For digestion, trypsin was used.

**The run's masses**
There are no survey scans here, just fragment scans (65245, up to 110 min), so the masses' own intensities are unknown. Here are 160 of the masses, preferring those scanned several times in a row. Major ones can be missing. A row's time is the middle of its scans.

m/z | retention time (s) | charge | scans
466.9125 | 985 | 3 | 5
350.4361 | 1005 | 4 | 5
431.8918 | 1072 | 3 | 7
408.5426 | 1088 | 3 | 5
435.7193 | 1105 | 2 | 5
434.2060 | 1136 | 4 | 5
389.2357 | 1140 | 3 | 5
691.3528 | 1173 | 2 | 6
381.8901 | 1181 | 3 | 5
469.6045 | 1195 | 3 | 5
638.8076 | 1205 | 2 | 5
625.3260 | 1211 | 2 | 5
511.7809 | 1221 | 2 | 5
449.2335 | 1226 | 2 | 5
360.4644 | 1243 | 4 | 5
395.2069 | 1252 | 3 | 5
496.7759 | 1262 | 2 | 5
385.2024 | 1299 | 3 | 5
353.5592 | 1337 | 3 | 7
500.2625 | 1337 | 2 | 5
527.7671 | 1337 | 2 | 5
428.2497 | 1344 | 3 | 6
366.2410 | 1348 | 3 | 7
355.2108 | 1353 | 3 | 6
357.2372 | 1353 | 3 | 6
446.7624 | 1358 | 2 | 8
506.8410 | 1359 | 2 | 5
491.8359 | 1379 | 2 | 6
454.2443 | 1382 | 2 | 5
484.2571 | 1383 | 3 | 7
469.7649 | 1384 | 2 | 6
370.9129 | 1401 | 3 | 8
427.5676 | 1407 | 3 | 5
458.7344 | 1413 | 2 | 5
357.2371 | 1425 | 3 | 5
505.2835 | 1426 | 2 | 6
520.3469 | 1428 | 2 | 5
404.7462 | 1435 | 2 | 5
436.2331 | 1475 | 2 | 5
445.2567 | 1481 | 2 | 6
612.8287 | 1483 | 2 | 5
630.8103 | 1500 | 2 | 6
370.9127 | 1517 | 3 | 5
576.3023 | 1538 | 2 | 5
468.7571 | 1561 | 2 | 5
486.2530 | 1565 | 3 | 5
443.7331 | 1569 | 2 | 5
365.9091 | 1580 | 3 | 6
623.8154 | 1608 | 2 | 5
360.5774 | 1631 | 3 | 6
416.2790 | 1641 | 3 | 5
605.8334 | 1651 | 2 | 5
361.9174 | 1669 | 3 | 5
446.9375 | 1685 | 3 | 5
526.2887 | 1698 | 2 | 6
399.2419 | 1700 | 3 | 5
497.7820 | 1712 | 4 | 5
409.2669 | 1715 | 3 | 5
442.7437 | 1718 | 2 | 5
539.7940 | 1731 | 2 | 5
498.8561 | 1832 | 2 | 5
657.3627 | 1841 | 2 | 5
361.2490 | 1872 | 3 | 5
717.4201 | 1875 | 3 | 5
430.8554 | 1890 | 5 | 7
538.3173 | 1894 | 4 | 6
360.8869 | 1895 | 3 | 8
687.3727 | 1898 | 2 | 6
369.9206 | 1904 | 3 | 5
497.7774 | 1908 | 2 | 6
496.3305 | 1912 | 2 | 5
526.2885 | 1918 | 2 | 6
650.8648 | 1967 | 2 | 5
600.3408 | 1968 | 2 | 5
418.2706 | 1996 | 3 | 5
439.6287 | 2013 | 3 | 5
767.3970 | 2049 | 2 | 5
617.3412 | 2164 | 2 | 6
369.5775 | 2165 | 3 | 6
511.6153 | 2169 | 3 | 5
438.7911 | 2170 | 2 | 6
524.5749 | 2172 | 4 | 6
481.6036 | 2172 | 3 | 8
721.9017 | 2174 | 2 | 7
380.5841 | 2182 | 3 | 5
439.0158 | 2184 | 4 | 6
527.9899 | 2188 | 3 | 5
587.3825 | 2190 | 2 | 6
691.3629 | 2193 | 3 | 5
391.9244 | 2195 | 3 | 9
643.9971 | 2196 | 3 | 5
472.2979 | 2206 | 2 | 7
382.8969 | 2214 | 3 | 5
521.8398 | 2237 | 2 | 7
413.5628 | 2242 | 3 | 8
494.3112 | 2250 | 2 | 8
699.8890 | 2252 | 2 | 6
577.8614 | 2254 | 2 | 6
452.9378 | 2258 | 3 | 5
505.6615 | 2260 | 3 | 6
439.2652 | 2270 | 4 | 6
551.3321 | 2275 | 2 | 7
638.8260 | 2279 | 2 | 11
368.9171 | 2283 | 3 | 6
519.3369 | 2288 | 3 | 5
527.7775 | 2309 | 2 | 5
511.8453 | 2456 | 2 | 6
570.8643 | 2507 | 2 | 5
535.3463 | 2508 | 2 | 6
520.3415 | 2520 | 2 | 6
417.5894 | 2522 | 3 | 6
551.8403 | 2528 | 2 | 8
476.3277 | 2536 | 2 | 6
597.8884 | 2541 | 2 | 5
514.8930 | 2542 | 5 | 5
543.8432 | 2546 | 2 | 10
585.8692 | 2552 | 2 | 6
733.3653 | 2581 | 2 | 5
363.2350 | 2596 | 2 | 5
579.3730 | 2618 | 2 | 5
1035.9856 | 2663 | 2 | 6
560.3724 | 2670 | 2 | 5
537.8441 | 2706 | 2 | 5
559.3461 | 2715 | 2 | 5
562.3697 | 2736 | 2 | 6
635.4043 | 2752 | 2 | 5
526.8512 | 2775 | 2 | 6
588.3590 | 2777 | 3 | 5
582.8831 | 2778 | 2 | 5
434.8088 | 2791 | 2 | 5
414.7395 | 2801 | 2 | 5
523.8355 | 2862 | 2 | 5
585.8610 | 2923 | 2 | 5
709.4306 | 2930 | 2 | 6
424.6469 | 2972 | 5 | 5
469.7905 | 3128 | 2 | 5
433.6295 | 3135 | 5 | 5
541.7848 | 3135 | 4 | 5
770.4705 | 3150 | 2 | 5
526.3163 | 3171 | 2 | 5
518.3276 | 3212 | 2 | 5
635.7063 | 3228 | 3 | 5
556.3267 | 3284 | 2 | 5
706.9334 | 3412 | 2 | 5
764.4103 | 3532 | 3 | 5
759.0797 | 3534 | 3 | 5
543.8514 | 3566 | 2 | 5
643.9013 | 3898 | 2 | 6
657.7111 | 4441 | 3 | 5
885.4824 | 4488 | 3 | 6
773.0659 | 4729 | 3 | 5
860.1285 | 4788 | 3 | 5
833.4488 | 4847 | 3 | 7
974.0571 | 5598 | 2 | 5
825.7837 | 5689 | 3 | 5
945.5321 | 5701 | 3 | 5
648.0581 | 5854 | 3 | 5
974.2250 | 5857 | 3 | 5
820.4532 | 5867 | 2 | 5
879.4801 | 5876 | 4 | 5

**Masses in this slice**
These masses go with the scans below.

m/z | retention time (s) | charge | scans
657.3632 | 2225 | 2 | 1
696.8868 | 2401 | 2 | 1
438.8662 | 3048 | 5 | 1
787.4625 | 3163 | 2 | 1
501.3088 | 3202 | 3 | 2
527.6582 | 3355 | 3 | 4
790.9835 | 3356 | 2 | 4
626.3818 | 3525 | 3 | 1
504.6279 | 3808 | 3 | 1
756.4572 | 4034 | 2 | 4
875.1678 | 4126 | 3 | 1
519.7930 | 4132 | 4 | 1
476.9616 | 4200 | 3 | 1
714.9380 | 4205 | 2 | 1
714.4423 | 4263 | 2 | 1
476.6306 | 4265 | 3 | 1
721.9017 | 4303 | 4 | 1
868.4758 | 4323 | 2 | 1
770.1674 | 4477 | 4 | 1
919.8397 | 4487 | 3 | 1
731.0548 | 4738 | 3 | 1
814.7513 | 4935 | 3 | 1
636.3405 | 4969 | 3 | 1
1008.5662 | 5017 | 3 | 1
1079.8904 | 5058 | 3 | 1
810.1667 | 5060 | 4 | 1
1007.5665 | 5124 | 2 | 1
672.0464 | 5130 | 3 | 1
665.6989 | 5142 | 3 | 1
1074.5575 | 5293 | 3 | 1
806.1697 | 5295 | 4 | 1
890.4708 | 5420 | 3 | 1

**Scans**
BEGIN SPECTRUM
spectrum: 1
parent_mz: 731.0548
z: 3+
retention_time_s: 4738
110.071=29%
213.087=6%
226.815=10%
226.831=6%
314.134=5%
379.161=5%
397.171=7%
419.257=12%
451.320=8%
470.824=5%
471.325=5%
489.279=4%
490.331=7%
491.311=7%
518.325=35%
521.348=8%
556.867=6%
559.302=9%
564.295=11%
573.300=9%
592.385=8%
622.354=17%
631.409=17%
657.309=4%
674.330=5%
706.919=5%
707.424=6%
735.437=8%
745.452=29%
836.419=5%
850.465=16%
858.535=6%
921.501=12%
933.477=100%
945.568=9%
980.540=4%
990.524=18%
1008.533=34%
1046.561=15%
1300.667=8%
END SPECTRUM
Ranking:
1) (+304.21)-SVMIDASHLPFAQ(+0.98)NISR | good
Annotation:
- y8, 933.477
- b7, 1008.533
- immonium H, 110.071
- b7-H2O, 990.524
- b3, 622.354
- b5, 850.465
- y9, 1046.561
- b6, 921.501
- b8-H2O^2+, 564.295
- b8^2+, 573.300
- b4, 735.437
- b2, 491.311
- y7, 836.419
- y4, 489.279
- a7, 980.540

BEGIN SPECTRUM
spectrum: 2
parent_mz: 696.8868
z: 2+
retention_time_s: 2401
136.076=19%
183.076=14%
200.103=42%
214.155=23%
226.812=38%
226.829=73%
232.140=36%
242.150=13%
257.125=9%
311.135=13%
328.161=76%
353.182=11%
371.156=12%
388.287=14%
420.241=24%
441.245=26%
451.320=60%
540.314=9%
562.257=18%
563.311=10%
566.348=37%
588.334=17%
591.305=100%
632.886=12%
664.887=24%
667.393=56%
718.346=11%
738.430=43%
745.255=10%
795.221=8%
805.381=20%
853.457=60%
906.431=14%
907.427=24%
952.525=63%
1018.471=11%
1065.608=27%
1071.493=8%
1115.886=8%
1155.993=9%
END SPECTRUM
Ranking:
1) AQQIVDATDK(+304.21) | firm
Annotation:
- b3, 328.161
- y6, 952.525
- y1, 451.320
- y5, 853.457
- y3, 667.393
- y4, 738.430
- b2, 200.103
- y2, 566.348
- y7, 1065.608
- b4, 441.245
- internal-QI-CO, 214.155
- y8-H2O^2+, 588.334
- b2-NH3, 183.076
- internal-QI, 242.150
- b3-NH3, 311.135
- internal-QQ, 257.125
- b5, 540.314

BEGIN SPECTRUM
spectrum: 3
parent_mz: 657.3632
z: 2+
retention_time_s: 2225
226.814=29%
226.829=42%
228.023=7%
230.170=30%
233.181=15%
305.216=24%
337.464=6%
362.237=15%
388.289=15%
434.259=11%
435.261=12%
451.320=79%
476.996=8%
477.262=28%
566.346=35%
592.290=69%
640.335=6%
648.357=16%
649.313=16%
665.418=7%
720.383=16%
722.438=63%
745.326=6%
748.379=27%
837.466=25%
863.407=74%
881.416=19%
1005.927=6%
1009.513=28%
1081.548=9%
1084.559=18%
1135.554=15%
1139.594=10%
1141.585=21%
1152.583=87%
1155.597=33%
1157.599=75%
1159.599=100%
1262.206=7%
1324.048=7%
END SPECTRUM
Ranking:
1) (+304.21)-GDDGVDK(+304.21) | firm
Annotation:
- y1, 451.320
- b6, 863.407
- b3, 592.290
- y4, 722.438
- y2, 566.346
- b2, 477.262
- b5, 748.379
- y5, 837.466
- intact tag, 305.216
- precursor-H2O^2+, 648.357
- a5, 720.383
- b4, 649.313
- b1, 362.237
- y3, 665.418

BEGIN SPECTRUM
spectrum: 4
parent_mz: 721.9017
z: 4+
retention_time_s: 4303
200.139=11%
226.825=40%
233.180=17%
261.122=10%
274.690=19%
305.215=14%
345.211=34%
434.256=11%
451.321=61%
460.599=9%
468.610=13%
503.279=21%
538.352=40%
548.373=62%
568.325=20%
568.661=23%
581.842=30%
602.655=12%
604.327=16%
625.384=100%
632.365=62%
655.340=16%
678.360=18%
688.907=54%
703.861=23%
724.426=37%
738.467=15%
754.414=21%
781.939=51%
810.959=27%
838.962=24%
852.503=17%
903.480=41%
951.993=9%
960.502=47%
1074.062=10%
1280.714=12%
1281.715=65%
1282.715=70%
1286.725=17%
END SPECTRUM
Ranking:
1) (+304.21)-YK(+304.21)FDTIADNENLNISSK(+304.21) | firm
Annotation:
- y3, 625.384
- b5^2+, 632.365
- y1, 451.321
- b6^2+, 688.907
- b8^2+, 781.939
- b11^2+, 960.502
- b10^2+, 903.480
- y2, 538.352
- b7^2+, 724.426
- b4^2+, 581.842
- b9^2+, 838.962
- y5, 852.503
- y4, 738.467
- intact tag, 305.215
- b13^2+, 1074.062
- b11-NH3^2+, 951.993

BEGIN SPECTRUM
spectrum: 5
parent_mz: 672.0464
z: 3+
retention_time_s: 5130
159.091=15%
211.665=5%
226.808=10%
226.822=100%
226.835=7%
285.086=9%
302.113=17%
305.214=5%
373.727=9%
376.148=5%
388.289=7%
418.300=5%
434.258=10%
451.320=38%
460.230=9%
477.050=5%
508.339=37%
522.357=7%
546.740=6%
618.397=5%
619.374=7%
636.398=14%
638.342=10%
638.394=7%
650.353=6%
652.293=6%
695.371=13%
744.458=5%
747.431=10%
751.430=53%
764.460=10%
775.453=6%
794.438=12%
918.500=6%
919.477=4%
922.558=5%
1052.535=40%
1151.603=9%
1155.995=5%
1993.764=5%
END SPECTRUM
Ranking:
1) (+304.21)-EFGLWDVVQQGK(+304.21) | firm
Annotation:
- b4, 751.430
- b6, 1052.535
- y1, 451.320
- y2, 508.339
- internal-WD, 302.113
- immonium W, 159.091
- y3, 636.398
- y4-NH3, 747.431
- b1, 434.258
- b3, 638.342
- y4, 764.460
- b7, 1151.603
- y3-NH3, 619.374
- intact tag, 305.214

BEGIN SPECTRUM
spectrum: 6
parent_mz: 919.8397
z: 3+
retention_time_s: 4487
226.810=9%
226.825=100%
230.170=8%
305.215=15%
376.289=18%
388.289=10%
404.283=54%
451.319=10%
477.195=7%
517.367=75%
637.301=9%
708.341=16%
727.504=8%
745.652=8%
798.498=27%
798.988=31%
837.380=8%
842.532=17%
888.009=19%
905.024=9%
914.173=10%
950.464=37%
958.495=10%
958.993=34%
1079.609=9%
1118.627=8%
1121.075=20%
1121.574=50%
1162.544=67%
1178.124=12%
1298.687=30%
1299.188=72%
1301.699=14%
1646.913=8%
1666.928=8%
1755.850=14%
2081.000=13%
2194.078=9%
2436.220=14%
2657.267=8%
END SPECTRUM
Ranking:
1) (+304.21)-VLPLDSYAK(+304.21)PDIEANYQGR | firm
Annotation:
- b2, 517.367
- y10, 1162.544
- b1, 404.283
- y17^2+ iso1, 1121.574
- y8, 950.464
- y17^2+, 1121.075
- a1, 376.289
- b5, 842.532
- y6, 708.341
- intact tag, 305.215
- precursor-NH3^3+, 914.173
- y14^2+, 958.495
- y5, 637.301
- b4, 727.504
- y7, 837.380

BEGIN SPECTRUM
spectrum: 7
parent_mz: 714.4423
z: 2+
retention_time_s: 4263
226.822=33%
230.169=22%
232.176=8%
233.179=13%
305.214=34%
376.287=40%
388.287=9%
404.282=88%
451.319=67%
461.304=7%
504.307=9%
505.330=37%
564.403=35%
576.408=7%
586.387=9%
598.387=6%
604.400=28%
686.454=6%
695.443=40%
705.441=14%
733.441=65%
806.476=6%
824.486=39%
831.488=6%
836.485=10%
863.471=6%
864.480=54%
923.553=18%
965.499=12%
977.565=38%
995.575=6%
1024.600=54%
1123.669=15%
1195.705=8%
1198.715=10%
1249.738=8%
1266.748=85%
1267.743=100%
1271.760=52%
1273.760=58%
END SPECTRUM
Ranking:
1) (+304.21)-VTVEMLK(+304.21) | firm
Annotation:
- b1, 404.282
- y1, 451.319
- b4, 733.441
- y6, 1024.600
- b5, 864.480
- a1, 376.287
- y3, 695.443
- y4, 824.486
- b6, 977.565
- b2, 505.330
- y2, 564.403
- intact tag, 305.214
- b3, 604.400
- y5, 923.553
- precursor-H2O^2+, 705.441
- a5, 836.485
- b3-H2O, 586.387
- a3, 576.408
- y4-H2O, 806.476

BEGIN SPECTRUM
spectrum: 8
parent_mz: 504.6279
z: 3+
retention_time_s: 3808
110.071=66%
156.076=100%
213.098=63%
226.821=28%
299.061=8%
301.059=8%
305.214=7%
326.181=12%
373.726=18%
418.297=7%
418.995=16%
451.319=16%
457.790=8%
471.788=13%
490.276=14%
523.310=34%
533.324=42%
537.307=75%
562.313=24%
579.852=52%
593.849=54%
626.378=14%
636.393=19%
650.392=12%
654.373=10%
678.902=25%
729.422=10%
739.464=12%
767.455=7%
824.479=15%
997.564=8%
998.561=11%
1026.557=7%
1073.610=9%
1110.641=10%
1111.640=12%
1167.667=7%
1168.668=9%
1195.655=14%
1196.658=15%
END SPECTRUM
Ranking:
1) (+304.21)-LDGRPVMIIGH | firm
Annotation:
- y1, 156.076
- b7^2+, 537.307
- immonium H, 110.071
- y2, 213.098
- b8^2+, 593.849
- b2, 533.324
- b10^2+, 678.902
- b4^2+, 373.726
- y9^2+, 490.276
- b6^2+, 471.788
- y3, 326.181
- b9^2+, 650.392
- b4-NH3, 729.422
- b7, 1073.610
- b1, 418.297
- intact tag, 305.214

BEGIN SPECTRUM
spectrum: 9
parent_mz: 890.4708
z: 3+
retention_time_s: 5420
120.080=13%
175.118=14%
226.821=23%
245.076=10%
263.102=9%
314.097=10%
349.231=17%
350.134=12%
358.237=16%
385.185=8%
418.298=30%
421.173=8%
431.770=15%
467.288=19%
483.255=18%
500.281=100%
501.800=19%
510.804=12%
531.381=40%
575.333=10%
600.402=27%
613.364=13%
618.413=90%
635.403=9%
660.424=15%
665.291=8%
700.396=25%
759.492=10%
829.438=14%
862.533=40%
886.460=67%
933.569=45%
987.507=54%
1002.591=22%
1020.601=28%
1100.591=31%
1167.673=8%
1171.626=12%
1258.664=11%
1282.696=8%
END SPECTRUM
Ranking:
1) (+304.21)-LLSPFASFDESALTGESIPVER | firm
Annotation:
- y4, 500.281
- b3, 618.413
- y8, 886.460
- y9, 987.507
- b6, 933.569
- b2, 531.381
- b5, 862.533
- y10, 1100.591
- b1, 418.298
- b7, 1020.601
- b3-H2O, 600.402
- y6, 700.396
- b7-H2O, 1002.591
- y4-NH3, 483.255
- y7, 829.438
- y1, 175.118
- immonium F, 120.080
- y5, 613.364
- y11, 1171.626
- internal-SFD, 350.134
- y12, 1258.664
- internal-DE, 245.076
- internal-FD, 263.102
- internal-PFASFD, 665.291
- b9, 1282.696
- b8, 1167.673
- internal-ASFD, 421.173

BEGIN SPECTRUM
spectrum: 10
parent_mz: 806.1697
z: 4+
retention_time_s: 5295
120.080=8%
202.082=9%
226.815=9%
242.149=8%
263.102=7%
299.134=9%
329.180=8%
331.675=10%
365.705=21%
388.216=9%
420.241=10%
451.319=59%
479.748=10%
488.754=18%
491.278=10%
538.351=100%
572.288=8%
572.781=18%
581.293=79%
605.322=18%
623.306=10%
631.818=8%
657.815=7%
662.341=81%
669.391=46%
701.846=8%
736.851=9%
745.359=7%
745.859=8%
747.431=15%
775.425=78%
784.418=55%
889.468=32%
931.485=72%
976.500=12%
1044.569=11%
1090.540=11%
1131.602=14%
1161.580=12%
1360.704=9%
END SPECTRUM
Ranking:
1) (+304.21)-DANGINSNATSASLQLTQSIFDMSK(+304.21) | firm
Annotation:
- y2, 538.351
- b4, 662.341
- b5, 775.425
- y5, 931.485
- y1, 451.319
- y4, 784.418
- y3, 669.391
- b6, 889.468
- b3, 605.322
- a5, 747.431
- y7, 1131.602
- b7, 976.500
- b9, 1161.580
- y6, 1044.569
- b8, 1090.540
- b1, 420.241
- b2, 491.278
- internal-NS, 202.082
- y9, 1360.704
- internal-SLQ, 329.180
- immonium F, 120.080
- internal-LQ, 242.149
- internal-FD, 263.102

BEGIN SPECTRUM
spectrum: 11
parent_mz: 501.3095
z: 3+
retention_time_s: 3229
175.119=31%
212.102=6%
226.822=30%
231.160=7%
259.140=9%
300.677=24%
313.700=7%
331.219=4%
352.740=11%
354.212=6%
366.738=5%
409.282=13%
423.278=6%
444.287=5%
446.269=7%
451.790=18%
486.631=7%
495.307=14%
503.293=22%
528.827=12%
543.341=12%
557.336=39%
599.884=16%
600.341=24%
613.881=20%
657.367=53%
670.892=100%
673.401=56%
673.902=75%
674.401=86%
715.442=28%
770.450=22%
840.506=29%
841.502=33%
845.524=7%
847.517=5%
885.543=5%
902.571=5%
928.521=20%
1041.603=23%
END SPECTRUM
Ranking:
1) (+304.21)-RLSALGPGGLTR | tentative
2) (+304.21)-RISALGPGGLTR | tentative
The I/L forms fit the peaks equally well.
Annotation for the leading candidate:
- y7, 657.367
- b9^2+, 557.336
- y1, 175.119
- b4-NH3, 715.442
- y6, 600.341
- y6^2+, 300.677
- y11, 1041.603
- y5, 503.293
- y8, 770.450
- b10^2+, 613.881
- y10, 928.521
- b6^2+, 451.790
- precursor-H2O^3+, 495.307
- b8^2+, 528.827
- y2-NH3, 259.140
- b1^2+, 231.160
- y4, 446.269
- b5^2+, 423.278
- internal-GPG, 212.102
- b4^2+, 366.738
- b6-NH3, 885.543
- b6, 902.571
- b3^2+, 331.219

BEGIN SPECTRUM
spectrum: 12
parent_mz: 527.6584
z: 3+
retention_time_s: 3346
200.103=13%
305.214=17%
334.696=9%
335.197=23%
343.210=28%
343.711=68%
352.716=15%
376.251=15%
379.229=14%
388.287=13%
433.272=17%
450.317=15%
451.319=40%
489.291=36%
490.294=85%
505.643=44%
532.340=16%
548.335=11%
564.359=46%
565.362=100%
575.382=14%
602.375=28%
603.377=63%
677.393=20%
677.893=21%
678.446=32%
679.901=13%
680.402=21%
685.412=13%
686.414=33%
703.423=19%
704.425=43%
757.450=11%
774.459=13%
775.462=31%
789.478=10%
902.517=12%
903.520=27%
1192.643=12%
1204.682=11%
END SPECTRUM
Ranking:
1) (+304.21)-ANLTAQINK(+304.21) | firm
Annotation:
- y2, 565.362
- b2, 490.294
- b3, 603.377
- b4, 704.425
- y1, 451.319
- b4-H2O, 686.414
- y3, 678.446
- b5, 775.462
- b6, 903.520
- intact tag, 305.214
- b1, 376.251
- a3, 575.382
- internal-AQ, 200.103
- y2-NH3, 548.335
- b5-H2O, 757.450
- y4-NH3, 789.478

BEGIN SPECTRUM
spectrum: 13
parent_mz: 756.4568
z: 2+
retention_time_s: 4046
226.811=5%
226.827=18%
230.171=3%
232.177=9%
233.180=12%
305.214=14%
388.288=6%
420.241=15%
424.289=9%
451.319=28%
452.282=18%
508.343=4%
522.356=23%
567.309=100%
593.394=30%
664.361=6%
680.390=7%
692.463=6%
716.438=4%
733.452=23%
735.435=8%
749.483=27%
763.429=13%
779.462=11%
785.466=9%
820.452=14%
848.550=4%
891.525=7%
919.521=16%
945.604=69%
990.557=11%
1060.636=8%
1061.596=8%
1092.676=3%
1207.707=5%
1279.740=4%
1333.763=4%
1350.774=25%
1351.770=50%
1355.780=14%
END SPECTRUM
Ranking:
1) (+304.21)-FDPVGVAAK(+304.21) | firm
Annotation:
- b2, 567.309
- y7, 945.604
- y3, 593.394
- y1, 451.319
- y5, 749.483
- y2, 522.356
- b1, 452.282
- b6, 919.521
- b5, 820.452
- intact tag, 305.214
- b4, 763.429
- b7, 990.557
- a1, 424.289
- y8, 1060.636
- a4, 735.435
- b8, 1061.596
- a6, 891.525
- y4, 692.463
- b3, 664.361
- y6, 848.550

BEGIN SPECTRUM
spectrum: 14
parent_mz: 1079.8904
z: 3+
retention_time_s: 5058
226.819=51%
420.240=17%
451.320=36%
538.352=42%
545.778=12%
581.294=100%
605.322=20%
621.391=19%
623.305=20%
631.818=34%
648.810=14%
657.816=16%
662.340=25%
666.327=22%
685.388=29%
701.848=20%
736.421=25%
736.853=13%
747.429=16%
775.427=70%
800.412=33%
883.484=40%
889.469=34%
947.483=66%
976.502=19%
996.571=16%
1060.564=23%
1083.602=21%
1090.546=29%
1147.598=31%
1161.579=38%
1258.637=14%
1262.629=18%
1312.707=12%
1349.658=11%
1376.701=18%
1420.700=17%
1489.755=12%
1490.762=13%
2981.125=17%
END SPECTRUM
Compared with scan 10, this peptide measures about 16.00 Da heavier. Shared peaks include that scan's b4, b5, b6, b7, b8, b9, y1 and y2. Moved by the same mass: that scan's y3 to 685.388, y4 to 800.412, y5 to 947.483, y6 to 1060.564, y7 to 1147.598.
Ranking:
1) (+304.21)-DANGINSNATSASLQLTQSIFDM(+15.99)SK(+304.21) | firm
Annotation:
- b5, 775.427
- y5, 947.483
- y2, 538.352
- y5-CH4SO, 883.484
- b9, 1161.579
- y1, 451.320
- b6, 889.469
- y4, 800.412
- y7, 1147.598
- b8, 1090.546
- y3, 685.388
- b4, 662.340
- y6, 1060.564
- y7-CH4SO, 1083.602
- b3, 605.322
- b7, 976.502
- y3-CH4SO, 621.391
- b10, 1262.629
- y9, 1376.701
- b12, 1420.700
- b1, 420.240
- a5, 747.429
- y6-CH4SO, 996.571
- y8-NH3, 1258.637
- y9-CH4SO, 1312.707
- b11, 1349.658

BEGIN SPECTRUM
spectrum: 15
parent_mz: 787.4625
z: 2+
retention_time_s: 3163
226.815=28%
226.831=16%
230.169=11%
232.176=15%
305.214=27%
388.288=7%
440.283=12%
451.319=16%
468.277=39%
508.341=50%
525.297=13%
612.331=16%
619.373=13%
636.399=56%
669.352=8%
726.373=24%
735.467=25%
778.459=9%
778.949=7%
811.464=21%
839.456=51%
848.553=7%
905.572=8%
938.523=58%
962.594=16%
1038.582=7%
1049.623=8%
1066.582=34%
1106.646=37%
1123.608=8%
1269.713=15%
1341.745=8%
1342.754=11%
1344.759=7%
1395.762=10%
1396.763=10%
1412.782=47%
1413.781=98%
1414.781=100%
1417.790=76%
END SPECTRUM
Ranking:
1) (+304.21)-YGSGGLVQGK(+304.21) | firm
Annotation:
- b7, 938.523
- y3, 636.399
- b6, 839.456
- y2, 508.341
- b1, 468.277
- y9, 1106.646
- b8, 1066.582
- intact tag, 305.214
- y4, 735.467
- b5, 726.373
- a6, 811.464
- y1, 451.319
- b3, 612.331
- y7, 962.594
- y3-NH3, 619.373
- b2, 525.297
- a1, 440.283
- precursor-H2O^2+, 778.459
- b9, 1123.608
- b4, 669.352
- y8, 1049.623
- y6, 905.572
- precursor-NH3^2+, 778.949
- y5, 848.553
- a8, 1038.582

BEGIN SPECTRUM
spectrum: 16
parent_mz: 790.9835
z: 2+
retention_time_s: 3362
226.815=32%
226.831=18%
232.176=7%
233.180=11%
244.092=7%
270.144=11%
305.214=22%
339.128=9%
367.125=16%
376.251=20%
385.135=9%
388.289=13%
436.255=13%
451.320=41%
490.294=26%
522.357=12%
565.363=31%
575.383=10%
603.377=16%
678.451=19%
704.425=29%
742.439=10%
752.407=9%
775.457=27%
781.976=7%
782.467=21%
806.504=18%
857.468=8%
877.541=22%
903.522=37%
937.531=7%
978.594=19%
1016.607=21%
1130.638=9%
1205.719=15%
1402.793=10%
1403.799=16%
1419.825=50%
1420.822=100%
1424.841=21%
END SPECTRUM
Same neutral mass as scan 12, in a different charge state and at about the same time. The peaks in common include scan 12's b2, b3, b4, b5, b6, y1, y2 and y3.
Ranking:
1) (+304.21)-ANLTAQINK(+304.21) | firm
Annotation:
- y1, 451.320
- b6, 903.522
- y2, 565.363
- b4, 704.425
- b5, 775.457
- b2, 490.294
- y5, 877.541
- intact tag, 305.214
- b7, 1016.607
- precursor-NH3^2+, 782.467
- b1, 376.251
- y6, 978.594
- y3, 678.451
- y4, 806.504
- b3, 603.377
- y8, 1205.719
- a3, 575.383
- b8, 1130.638
- precursor-H2O^2+, 781.976

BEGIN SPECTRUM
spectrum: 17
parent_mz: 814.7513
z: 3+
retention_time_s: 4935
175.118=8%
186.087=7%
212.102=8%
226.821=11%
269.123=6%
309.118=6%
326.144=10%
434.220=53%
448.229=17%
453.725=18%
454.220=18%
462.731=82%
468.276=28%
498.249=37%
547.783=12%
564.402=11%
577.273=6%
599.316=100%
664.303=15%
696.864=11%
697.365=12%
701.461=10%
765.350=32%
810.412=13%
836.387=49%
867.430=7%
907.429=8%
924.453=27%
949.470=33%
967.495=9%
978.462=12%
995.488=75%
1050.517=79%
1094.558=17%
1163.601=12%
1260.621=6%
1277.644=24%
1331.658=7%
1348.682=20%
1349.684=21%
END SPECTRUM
Ranking:
1) (+304.21)-YMPNGGAVANITLATSESWR | firm
Annotation:
- b2, 599.316
- y9, 1050.517
- b7, 995.488
- y7, 836.387
- y8, 949.470
- y6, 765.350
- b1, 468.276
- b6, 924.453
- y11, 1277.644
- y12 iso1, 1349.684
- y12, 1348.682
- y3, 448.229
- b8, 1094.558
- y5, 664.303
- b4, 810.412
- b7-NH3, 978.462
- y10, 1163.601
- internal-PNGG, 326.144
- a7, 967.495
- y1, 175.118
- b6-NH3, 907.429
- internal-PN, 212.102
- internal-AN, 186.087
- y12-NH3, 1331.658
- b5, 867.430
- y11-NH3, 1260.621
- internal-PNG, 269.123
- y4, 577.273

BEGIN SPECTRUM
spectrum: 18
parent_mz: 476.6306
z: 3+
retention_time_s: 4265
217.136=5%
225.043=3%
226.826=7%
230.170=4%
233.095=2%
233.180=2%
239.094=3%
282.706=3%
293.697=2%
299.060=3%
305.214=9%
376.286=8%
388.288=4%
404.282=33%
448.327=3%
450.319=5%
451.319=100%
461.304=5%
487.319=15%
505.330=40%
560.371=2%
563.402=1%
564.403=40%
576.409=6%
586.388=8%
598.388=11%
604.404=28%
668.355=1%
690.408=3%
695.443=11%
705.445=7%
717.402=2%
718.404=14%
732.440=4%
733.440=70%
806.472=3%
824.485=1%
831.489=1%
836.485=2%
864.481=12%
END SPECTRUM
The same neutral mass as scan 7, in a different charge state and at about the same time. Shared peaks include scan 7's b2, b3, b4, b5, y1, y2, y3 and y4.
Ranking:
1) (+304.21)-VTVEMLK(+304.21) | firm
Annotation:
- y1, 451.319
- b4, 733.440
- y2, 564.403
- b2, 505.330
- b1, 404.282
- b3, 604.404
- b2-H2O, 487.319
- b5, 864.481
- y3, 695.443
- intact tag, 305.214
- b3-H2O, 586.388
- a1, 376.286
- a4, 705.445
- a3, 576.409
- y2^2+, 282.706
- y4-H2O, 806.472
- a5, 836.485
- y4, 824.485

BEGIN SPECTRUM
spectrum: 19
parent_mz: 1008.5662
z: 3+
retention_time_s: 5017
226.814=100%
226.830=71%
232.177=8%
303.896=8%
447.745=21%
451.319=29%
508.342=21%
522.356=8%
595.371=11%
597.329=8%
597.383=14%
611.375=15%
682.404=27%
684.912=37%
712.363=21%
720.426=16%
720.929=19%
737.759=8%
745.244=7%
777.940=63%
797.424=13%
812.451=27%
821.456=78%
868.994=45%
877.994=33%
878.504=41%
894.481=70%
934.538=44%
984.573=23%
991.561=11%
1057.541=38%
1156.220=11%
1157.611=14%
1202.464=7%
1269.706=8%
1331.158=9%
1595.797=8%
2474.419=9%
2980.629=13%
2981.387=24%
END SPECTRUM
Ranking:
1) (+304.21)-K(+304.21)AGENIFADSLLVYPDSSGK(+304.21) | firm
Annotation:
- b10^2+, 821.456
- y6, 894.481
- b9^2+, 777.940
- b11-H2O^2+, 868.994
- b12^2+, 934.538
- y7, 1057.541
- b7^2+, 684.912
- b11^2+, 877.994
- y1, 451.319
- b10-H2O^2+, 812.451
- y4, 682.404
- y6^2+, 447.745
- y2, 508.342
- b8^2+ iso1, 720.929
- b8^2+, 720.426
- b6^2+, 611.375
- y5, 797.424
- y3, 595.371
- y9, 1269.706

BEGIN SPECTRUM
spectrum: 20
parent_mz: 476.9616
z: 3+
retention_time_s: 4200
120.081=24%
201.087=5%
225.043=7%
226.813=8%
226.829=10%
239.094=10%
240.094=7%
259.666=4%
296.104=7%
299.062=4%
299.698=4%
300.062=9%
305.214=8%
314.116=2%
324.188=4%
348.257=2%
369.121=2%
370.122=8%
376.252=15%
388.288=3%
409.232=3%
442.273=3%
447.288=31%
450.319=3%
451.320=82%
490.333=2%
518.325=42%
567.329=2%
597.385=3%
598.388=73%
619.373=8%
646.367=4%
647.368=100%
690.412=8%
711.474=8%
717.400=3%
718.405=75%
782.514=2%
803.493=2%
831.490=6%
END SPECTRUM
Ranking:
1) (+304.21)-AAAEALFK(+304.21) | firm
Annotation:
- b4, 647.368
- y1, 451.320
- b5, 718.405
- y2, 598.388
- b3, 518.325
- b2, 447.288
- immonium F, 120.081
- b1, 376.252
- y3, 711.474
- a5, 690.412
- intact tag, 305.214
- a4, 619.373
- b6, 831.490
- internal-AE, 201.087
- y2^2+, 299.698
- a3, 490.333
- a1, 348.257
- y4, 782.514
- a6, 803.493

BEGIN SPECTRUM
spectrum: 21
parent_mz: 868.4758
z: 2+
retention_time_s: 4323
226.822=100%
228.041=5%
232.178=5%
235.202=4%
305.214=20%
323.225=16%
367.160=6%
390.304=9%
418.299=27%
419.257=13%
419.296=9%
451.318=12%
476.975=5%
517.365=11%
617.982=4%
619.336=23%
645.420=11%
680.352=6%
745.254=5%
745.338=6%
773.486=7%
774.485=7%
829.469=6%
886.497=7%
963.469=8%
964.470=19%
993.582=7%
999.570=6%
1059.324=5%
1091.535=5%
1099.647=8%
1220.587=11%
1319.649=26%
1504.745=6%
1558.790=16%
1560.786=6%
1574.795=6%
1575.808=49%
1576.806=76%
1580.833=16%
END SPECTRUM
Ranking:
1) (+304.21)-IVQQPGETWFAR | good
Annotation:
- b1, 418.299
- intact tag, 305.214
- b2, 517.365
- b3, 645.420
- a1, 390.304
- y8, 963.469
- b4, 773.486
- y5, 680.352
- y9, 1091.535

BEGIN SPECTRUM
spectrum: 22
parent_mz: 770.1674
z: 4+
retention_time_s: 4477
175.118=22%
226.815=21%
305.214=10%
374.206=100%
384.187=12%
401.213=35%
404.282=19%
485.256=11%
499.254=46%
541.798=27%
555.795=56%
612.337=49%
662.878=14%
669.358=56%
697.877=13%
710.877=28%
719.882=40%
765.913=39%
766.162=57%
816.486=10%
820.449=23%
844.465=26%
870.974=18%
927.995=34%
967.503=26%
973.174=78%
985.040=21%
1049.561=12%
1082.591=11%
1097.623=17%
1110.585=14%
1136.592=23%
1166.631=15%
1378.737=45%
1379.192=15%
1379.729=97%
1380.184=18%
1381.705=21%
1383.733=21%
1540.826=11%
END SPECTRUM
Ranking:
1) (+304.21)-RGNDYSILNTVSENLTYK(+304.21)PER | firm
Annotation:
- b4^2+, 374.206
- precursor-NH3^4+ iso1, 766.162
- b7^2+, 555.795
- b9^2+, 669.358
- b8^2+, 612.337
- b6^2+, 499.254
- b19-H2O^2+, 1378.737
- b10^2+, 719.882
- precursor-NH3^4+, 765.913
- y3, 401.213
- y13^2+, 927.995
- b10-H2O^2+, 710.877
- y11^2+, 820.449
- y1, 175.118
- y12^2+, 870.974
- y6, 1097.623
- y8^2+, 662.878
- b7, 1110.585
- y3-NH3, 384.187
- a7, 1082.591
- y10, 1540.826
- y4-NH3, 816.486
- intact tag, 305.214

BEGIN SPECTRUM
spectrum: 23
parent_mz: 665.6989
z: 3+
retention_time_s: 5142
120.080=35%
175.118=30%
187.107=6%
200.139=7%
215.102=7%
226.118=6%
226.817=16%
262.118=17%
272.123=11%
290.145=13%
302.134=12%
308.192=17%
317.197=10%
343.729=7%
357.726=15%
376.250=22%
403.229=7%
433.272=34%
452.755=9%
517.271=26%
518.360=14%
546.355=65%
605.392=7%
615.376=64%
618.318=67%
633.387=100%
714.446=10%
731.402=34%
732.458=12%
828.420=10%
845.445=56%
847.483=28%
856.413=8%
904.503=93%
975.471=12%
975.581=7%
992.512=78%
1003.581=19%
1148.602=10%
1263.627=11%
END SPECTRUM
Ranking:
1) (+304.21)-AGLSVDGVFNLTNIDR | firm
Annotation:
- b4, 633.387
- b7, 904.503
- y8, 992.512
- y5, 618.318
- b3, 546.355
- b4-H2O, 615.376
- y7, 845.445
- immonium F, 120.080
- b2, 433.272
- y6, 731.402
- y1, 175.118
- b6, 847.483
- y4, 517.271
- b1, 376.250
- b8, 1003.581
- internal-FN, 262.118
- a3, 518.360
- y2, 290.145
- b5, 732.458
- internal-SVD, 302.134
- y11, 1263.627
- internal-VDG, 272.123
- y10, 1148.602
- y7-NH3, 828.420
- b5-H2O, 714.446
- y3, 403.229
- a8, 975.581
- internal-VD, 215.102
- a4, 605.392
- internal-SV, 187.107

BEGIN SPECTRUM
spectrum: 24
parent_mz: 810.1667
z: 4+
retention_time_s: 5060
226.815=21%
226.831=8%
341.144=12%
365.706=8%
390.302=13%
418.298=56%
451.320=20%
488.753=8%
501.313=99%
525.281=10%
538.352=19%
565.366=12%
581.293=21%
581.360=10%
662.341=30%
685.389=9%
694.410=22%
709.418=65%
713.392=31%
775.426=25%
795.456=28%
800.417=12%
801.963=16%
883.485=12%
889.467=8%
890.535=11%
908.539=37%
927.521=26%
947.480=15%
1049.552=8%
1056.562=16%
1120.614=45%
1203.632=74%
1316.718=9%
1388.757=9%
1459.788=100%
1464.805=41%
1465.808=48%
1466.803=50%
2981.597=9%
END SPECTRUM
The same neutral mass as scan 14, in a different charge state and at about the same time. The peaks in common include scan 14's b4, b5, b6, y1, y2, y3, y4 and y5.
Ranking:
1) (+304.21)-DANGINSNATSASLQLTQSIFDM(+15.99)SK(+304.21) | good
Annotation:
- b4, 662.341
- b5, 775.426
- y1, 451.320
- y2, 538.352
- y5, 947.480
- y5-CH4SO, 883.485
- y4, 800.417
- y3, 685.389
- b6, 889.467

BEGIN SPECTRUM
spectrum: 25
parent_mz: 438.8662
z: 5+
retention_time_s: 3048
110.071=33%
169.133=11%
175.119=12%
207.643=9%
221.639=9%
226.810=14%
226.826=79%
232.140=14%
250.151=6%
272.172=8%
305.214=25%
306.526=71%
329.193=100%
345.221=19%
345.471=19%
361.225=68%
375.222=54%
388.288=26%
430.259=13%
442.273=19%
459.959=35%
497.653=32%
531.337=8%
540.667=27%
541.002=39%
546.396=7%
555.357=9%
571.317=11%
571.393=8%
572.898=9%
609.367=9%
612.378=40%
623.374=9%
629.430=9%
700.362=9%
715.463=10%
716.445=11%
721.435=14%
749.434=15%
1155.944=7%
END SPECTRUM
Ranking:
1) (+304.21)-HLGHPVK(+304.21)LEIEPGR | firm
Annotation:
- y3, 329.193
- b4^2+, 375.222
- b3, 612.378
- b9^3+ iso1, 541.002
- b7^3+, 459.959
- immonium H, 110.071
- b8^3+, 497.653
- b9^3+, 540.667
- intact tag, 305.214
- b1, 442.273
- b4, 749.434
- y2, 232.140
- y10^2+, 721.435
- y1, 175.119
- y5, 571.317
- y6, 700.362
- internal-PVK(+304.21), 629.430
- b2, 555.357
- b1^2+, 221.639
- y8^2+, 623.374
- internal-K(+304.21)L, 546.396

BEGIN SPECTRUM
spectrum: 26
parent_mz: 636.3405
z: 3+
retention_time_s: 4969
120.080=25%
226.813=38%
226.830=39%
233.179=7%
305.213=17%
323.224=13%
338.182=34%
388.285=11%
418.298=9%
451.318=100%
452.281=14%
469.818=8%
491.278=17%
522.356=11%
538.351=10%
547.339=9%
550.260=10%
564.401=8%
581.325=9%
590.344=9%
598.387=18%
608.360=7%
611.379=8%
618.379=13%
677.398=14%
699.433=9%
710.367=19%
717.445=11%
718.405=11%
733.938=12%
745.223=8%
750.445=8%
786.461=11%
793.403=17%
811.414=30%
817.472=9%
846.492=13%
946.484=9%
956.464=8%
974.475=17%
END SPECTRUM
Ranking:
1) (+304.21)-FEQ(+0.98)TYFSTFK(+304.21) | firm
Annotation:
- y1, 451.318
- b4, 811.414
- immonium F, 120.080
- b3, 710.367
- y2, 598.387
- b5, 974.475
- intact tag, 305.213
- b4-H2O, 793.403
- b1, 452.281
- y4, 786.461
- b2, 581.325
- y3, 699.433
- a5, 946.484
- b5-H2O, 956.464

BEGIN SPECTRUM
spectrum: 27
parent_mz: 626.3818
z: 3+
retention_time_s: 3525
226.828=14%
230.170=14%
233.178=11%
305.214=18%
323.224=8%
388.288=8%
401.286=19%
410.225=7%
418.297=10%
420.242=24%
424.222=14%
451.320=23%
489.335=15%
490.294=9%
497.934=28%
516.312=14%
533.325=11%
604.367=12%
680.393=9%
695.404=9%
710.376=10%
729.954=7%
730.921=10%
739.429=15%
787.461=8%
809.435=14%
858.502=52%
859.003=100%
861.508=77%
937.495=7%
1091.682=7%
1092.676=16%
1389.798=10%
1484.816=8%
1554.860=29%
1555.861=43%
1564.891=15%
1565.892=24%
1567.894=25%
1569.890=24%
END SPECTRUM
Ranking:
1) (+304.21)-DLFEQGK(+304.21)K(+304.21) | good
Annotation:
- b1, 420.242
- y1, 451.320
- intact tag, 305.214
- b4, 809.435
- b2, 533.325
- b3, 680.393
- b5, 937.495

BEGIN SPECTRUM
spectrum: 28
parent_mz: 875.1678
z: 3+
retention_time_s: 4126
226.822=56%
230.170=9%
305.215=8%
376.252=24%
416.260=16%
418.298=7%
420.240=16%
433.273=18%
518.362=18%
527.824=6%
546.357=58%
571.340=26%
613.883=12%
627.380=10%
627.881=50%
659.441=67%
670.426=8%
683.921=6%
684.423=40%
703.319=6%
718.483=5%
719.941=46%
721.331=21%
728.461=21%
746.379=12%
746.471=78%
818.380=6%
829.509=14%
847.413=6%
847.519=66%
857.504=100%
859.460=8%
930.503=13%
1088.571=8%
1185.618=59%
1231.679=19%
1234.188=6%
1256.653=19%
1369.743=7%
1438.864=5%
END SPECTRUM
Ranking:
1) (+304.21)-SK(+304.21)TESLLAPSAALSAGDIQR | firm
Annotation:
- y12, 1185.618
- b6^2+, 627.881
- b8^2+, 719.941
- b7^2+, 684.423
- b5^2+, 571.340
- y13, 1256.653
- y3, 416.260
- y9, 930.503
- y7, 746.379
- intact tag, 305.215
- y11, 1088.571
- y8, 859.460
- y14, 1369.743
- b4^2+, 527.824
- b8, 1438.864

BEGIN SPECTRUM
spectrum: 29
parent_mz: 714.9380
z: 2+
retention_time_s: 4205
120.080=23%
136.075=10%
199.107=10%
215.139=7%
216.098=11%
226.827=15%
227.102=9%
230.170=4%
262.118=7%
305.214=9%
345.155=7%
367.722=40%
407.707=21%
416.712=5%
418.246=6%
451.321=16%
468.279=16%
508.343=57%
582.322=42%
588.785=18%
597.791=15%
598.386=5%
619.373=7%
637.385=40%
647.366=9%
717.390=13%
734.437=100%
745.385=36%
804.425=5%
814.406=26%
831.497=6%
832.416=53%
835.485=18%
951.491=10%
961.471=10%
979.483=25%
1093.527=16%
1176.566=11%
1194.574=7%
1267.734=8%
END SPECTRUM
Same neutral mass as scan 20, at another charge and at about the same time. The peaks in common include that scan's b4, b6, y1 and y2.
Ranking:
1) (+304.21)-AAAEALFK(+304.21) | good
Annotation:
- immonium F, 120.080
- y1, 451.321
- intact tag, 305.214
- b4, 647.366
- a4, 619.373
- b6, 831.497
- y2, 598.386
Probable second peptide in the scan: (+304.21)-YNYSFNTLTPEGK(+304.21), 3+, precursor 714.72. Ions: y2 508.343, b2 582.322, y3 637.385, y4 734.437, b3 745.385, b4 832.416, y5 835.485, b5 979.483, b6 1093.527, b7 1194.574

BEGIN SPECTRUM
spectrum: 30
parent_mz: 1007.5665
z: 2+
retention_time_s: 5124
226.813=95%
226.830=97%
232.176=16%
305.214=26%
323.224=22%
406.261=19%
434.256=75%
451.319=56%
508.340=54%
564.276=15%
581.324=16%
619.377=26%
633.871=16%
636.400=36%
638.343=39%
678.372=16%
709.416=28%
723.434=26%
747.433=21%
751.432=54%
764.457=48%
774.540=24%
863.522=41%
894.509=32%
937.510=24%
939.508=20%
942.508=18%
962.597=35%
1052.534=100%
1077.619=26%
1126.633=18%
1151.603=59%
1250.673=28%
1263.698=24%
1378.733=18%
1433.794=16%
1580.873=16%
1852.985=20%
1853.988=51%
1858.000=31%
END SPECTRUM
The same neutral mass as scan 5, in a different charge state and at about the same time. Recurring here: scan 5's b3, b4, b6, b7, y1, y2, y3 and y4.
Ranking:
1) (+304.21)-EFGLWDVVQQGK(+304.21) | firm
Annotation:
- b6, 1052.534
- b1, 434.256
- b7, 1151.603
- y1, 451.319
- b4, 751.432
- y2, 508.340
- y4, 764.457
- y5, 863.522
- b3, 638.343
- y3, 636.400
- y6, 962.597
- b8, 1250.673
- intact tag, 305.214
- y3-NH3, 619.377
- a4, 723.434
- y7, 1077.619
- y8, 1263.698
- b5, 937.510
- y4-NH3, 747.433
- a1, 406.261
- b9, 1378.733
- y11, 1580.873
- b2, 581.324
- y10, 1433.794

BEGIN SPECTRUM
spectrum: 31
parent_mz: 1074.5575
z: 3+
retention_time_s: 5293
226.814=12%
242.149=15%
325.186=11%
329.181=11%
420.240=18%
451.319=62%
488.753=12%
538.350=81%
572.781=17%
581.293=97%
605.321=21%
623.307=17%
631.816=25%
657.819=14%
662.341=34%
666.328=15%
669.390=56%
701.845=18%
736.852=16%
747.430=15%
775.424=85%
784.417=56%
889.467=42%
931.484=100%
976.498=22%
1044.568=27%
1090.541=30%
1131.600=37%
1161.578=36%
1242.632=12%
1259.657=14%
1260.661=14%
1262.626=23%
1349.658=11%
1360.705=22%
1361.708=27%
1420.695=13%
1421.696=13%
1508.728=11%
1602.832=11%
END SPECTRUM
The same neutral mass as scan 10, in a different charge state and at about the same time. The peaks in common include that scan's y1, y2, y3, y4, y5, y6, y7 and y9.
Ranking:
1) (+304.21)-DANGINSNATSASLQLTQSIFDMSK(+304.21) | firm
Annotation:
- y5, 931.484
- b5, 775.424
- y2, 538.350
- y1, 451.319
- y4, 784.417
- y3, 669.390
- b6, 889.467
- y7, 1131.600
- b9, 1161.578
- b4, 662.341
- b8, 1090.541
- y9 iso1, 1361.708
- y6, 1044.568
- b10, 1262.626
- y9, 1360.705
- b7, 976.498
- b3, 605.321
- b1, 420.240
- internal-LQ, 242.149
- a5, 747.430
- y8 iso1, 1260.661
- y8, 1259.657
- b12 iso1, 1421.696
- b12, 1420.695
- y8-NH3, 1242.632
- internal-SLQ, 329.181
- b11, 1349.658

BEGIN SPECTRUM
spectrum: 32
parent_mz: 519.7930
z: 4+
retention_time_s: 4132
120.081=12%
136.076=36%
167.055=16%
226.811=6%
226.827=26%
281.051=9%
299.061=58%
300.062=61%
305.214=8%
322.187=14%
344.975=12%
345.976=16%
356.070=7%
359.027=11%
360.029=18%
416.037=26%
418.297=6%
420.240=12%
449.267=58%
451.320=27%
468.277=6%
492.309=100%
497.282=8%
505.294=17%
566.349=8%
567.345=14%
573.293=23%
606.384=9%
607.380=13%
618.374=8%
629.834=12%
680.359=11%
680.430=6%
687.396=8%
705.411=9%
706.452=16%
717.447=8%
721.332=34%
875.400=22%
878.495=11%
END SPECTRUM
Ranking:
1) (+304.21)-AELSLIGTSHFIDGRR | good
Annotation:
- y10^2+, 573.293
- b2, 505.294
- y11^2+, 629.834
- immonium F, 120.081
- b4, 705.411
- b4-H2O, 687.396
- intact tag, 305.214
- b3, 618.374

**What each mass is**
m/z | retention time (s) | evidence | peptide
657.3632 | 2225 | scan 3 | (+304.21)-GDDGVDK(+304.21)
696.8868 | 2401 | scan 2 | AQQIVDATDK(+304.21)
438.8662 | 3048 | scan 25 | (+304.21)-HLGHPVK(+304.21)LEIEPGR
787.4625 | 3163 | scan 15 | (+304.21)-YGSGGLVQGK(+304.21)
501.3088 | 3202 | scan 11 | (+304.21)-RLSALGPGGLTR (I or L uncertain)
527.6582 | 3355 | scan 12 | (+304.21)-ANLTAQINK(+304.21)
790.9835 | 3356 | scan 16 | (+304.21)-ANLTAQINK(+304.21)
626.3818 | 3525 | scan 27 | (+304.21)-DLFEQGK(+304.21)K(+304.21)
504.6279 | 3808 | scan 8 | (+304.21)-LDGRPVMIIGH
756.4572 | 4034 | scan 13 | (+304.21)-FDPVGVAAK(+304.21)
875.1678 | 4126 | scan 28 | (+304.21)-SK(+304.21)TESLLAPSAALSAGDIQR
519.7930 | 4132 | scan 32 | (+304.21)-AELSLIGTSHFIDGRR
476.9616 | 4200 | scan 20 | (+304.21)-AAAEALFK(+304.21)
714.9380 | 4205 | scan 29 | (+304.21)-AAAEALFK(+304.21)
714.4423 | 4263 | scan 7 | (+304.21)-VTVEMLK(+304.21)
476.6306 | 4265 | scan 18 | (+304.21)-VTVEMLK(+304.21)
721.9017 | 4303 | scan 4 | (+304.21)-YK(+304.21)FDTIADNENLNISSK(+304.21)
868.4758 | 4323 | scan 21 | (+304.21)-IVQQPGETWFAR
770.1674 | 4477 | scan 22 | (+304.21)-RGNDYSILNTVSENLTYK(+304.21)PER
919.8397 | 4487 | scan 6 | (+304.21)-VLPLDSYAK(+304.21)PDIEANYQGR
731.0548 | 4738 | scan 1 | (+304.21)-SVMIDASHLPFAQ(+0.98)NISR
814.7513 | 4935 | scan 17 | (+304.21)-YMPNGGAVANITLATSESWR
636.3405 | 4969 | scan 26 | (+304.21)-FEQ(+0.98)TYFSTFK(+304.21)
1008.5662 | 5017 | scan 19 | (+304.21)-K(+304.21)AGENIFADSLLVYPDSSGK(+304.21)
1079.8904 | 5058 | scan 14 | (+304.21)-DANGINSNATSASLQLTQSIFDM(+15.99)SK(+304.21)
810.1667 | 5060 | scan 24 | (+304.21)-DANGINSNATSASLQLTQSIFDM(+15.99)SK(+304.21)
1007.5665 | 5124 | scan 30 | (+304.21)-EFGLWDVVQQGK(+304.21)
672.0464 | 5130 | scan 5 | (+304.21)-EFGLWDVVQQGK(+304.21)
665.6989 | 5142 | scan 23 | (+304.21)-AGLSVDGVFNLTNIDR
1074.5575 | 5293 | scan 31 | (+304.21)-DANGINSNATSASLQLTQSIFDMSK(+304.21)
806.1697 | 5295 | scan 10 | (+304.21)-DANGINSNATSASLQLTQSIFDMSK(+304.21)
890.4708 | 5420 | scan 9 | (+304.21)-LLSPFASFDESALTGESIPVER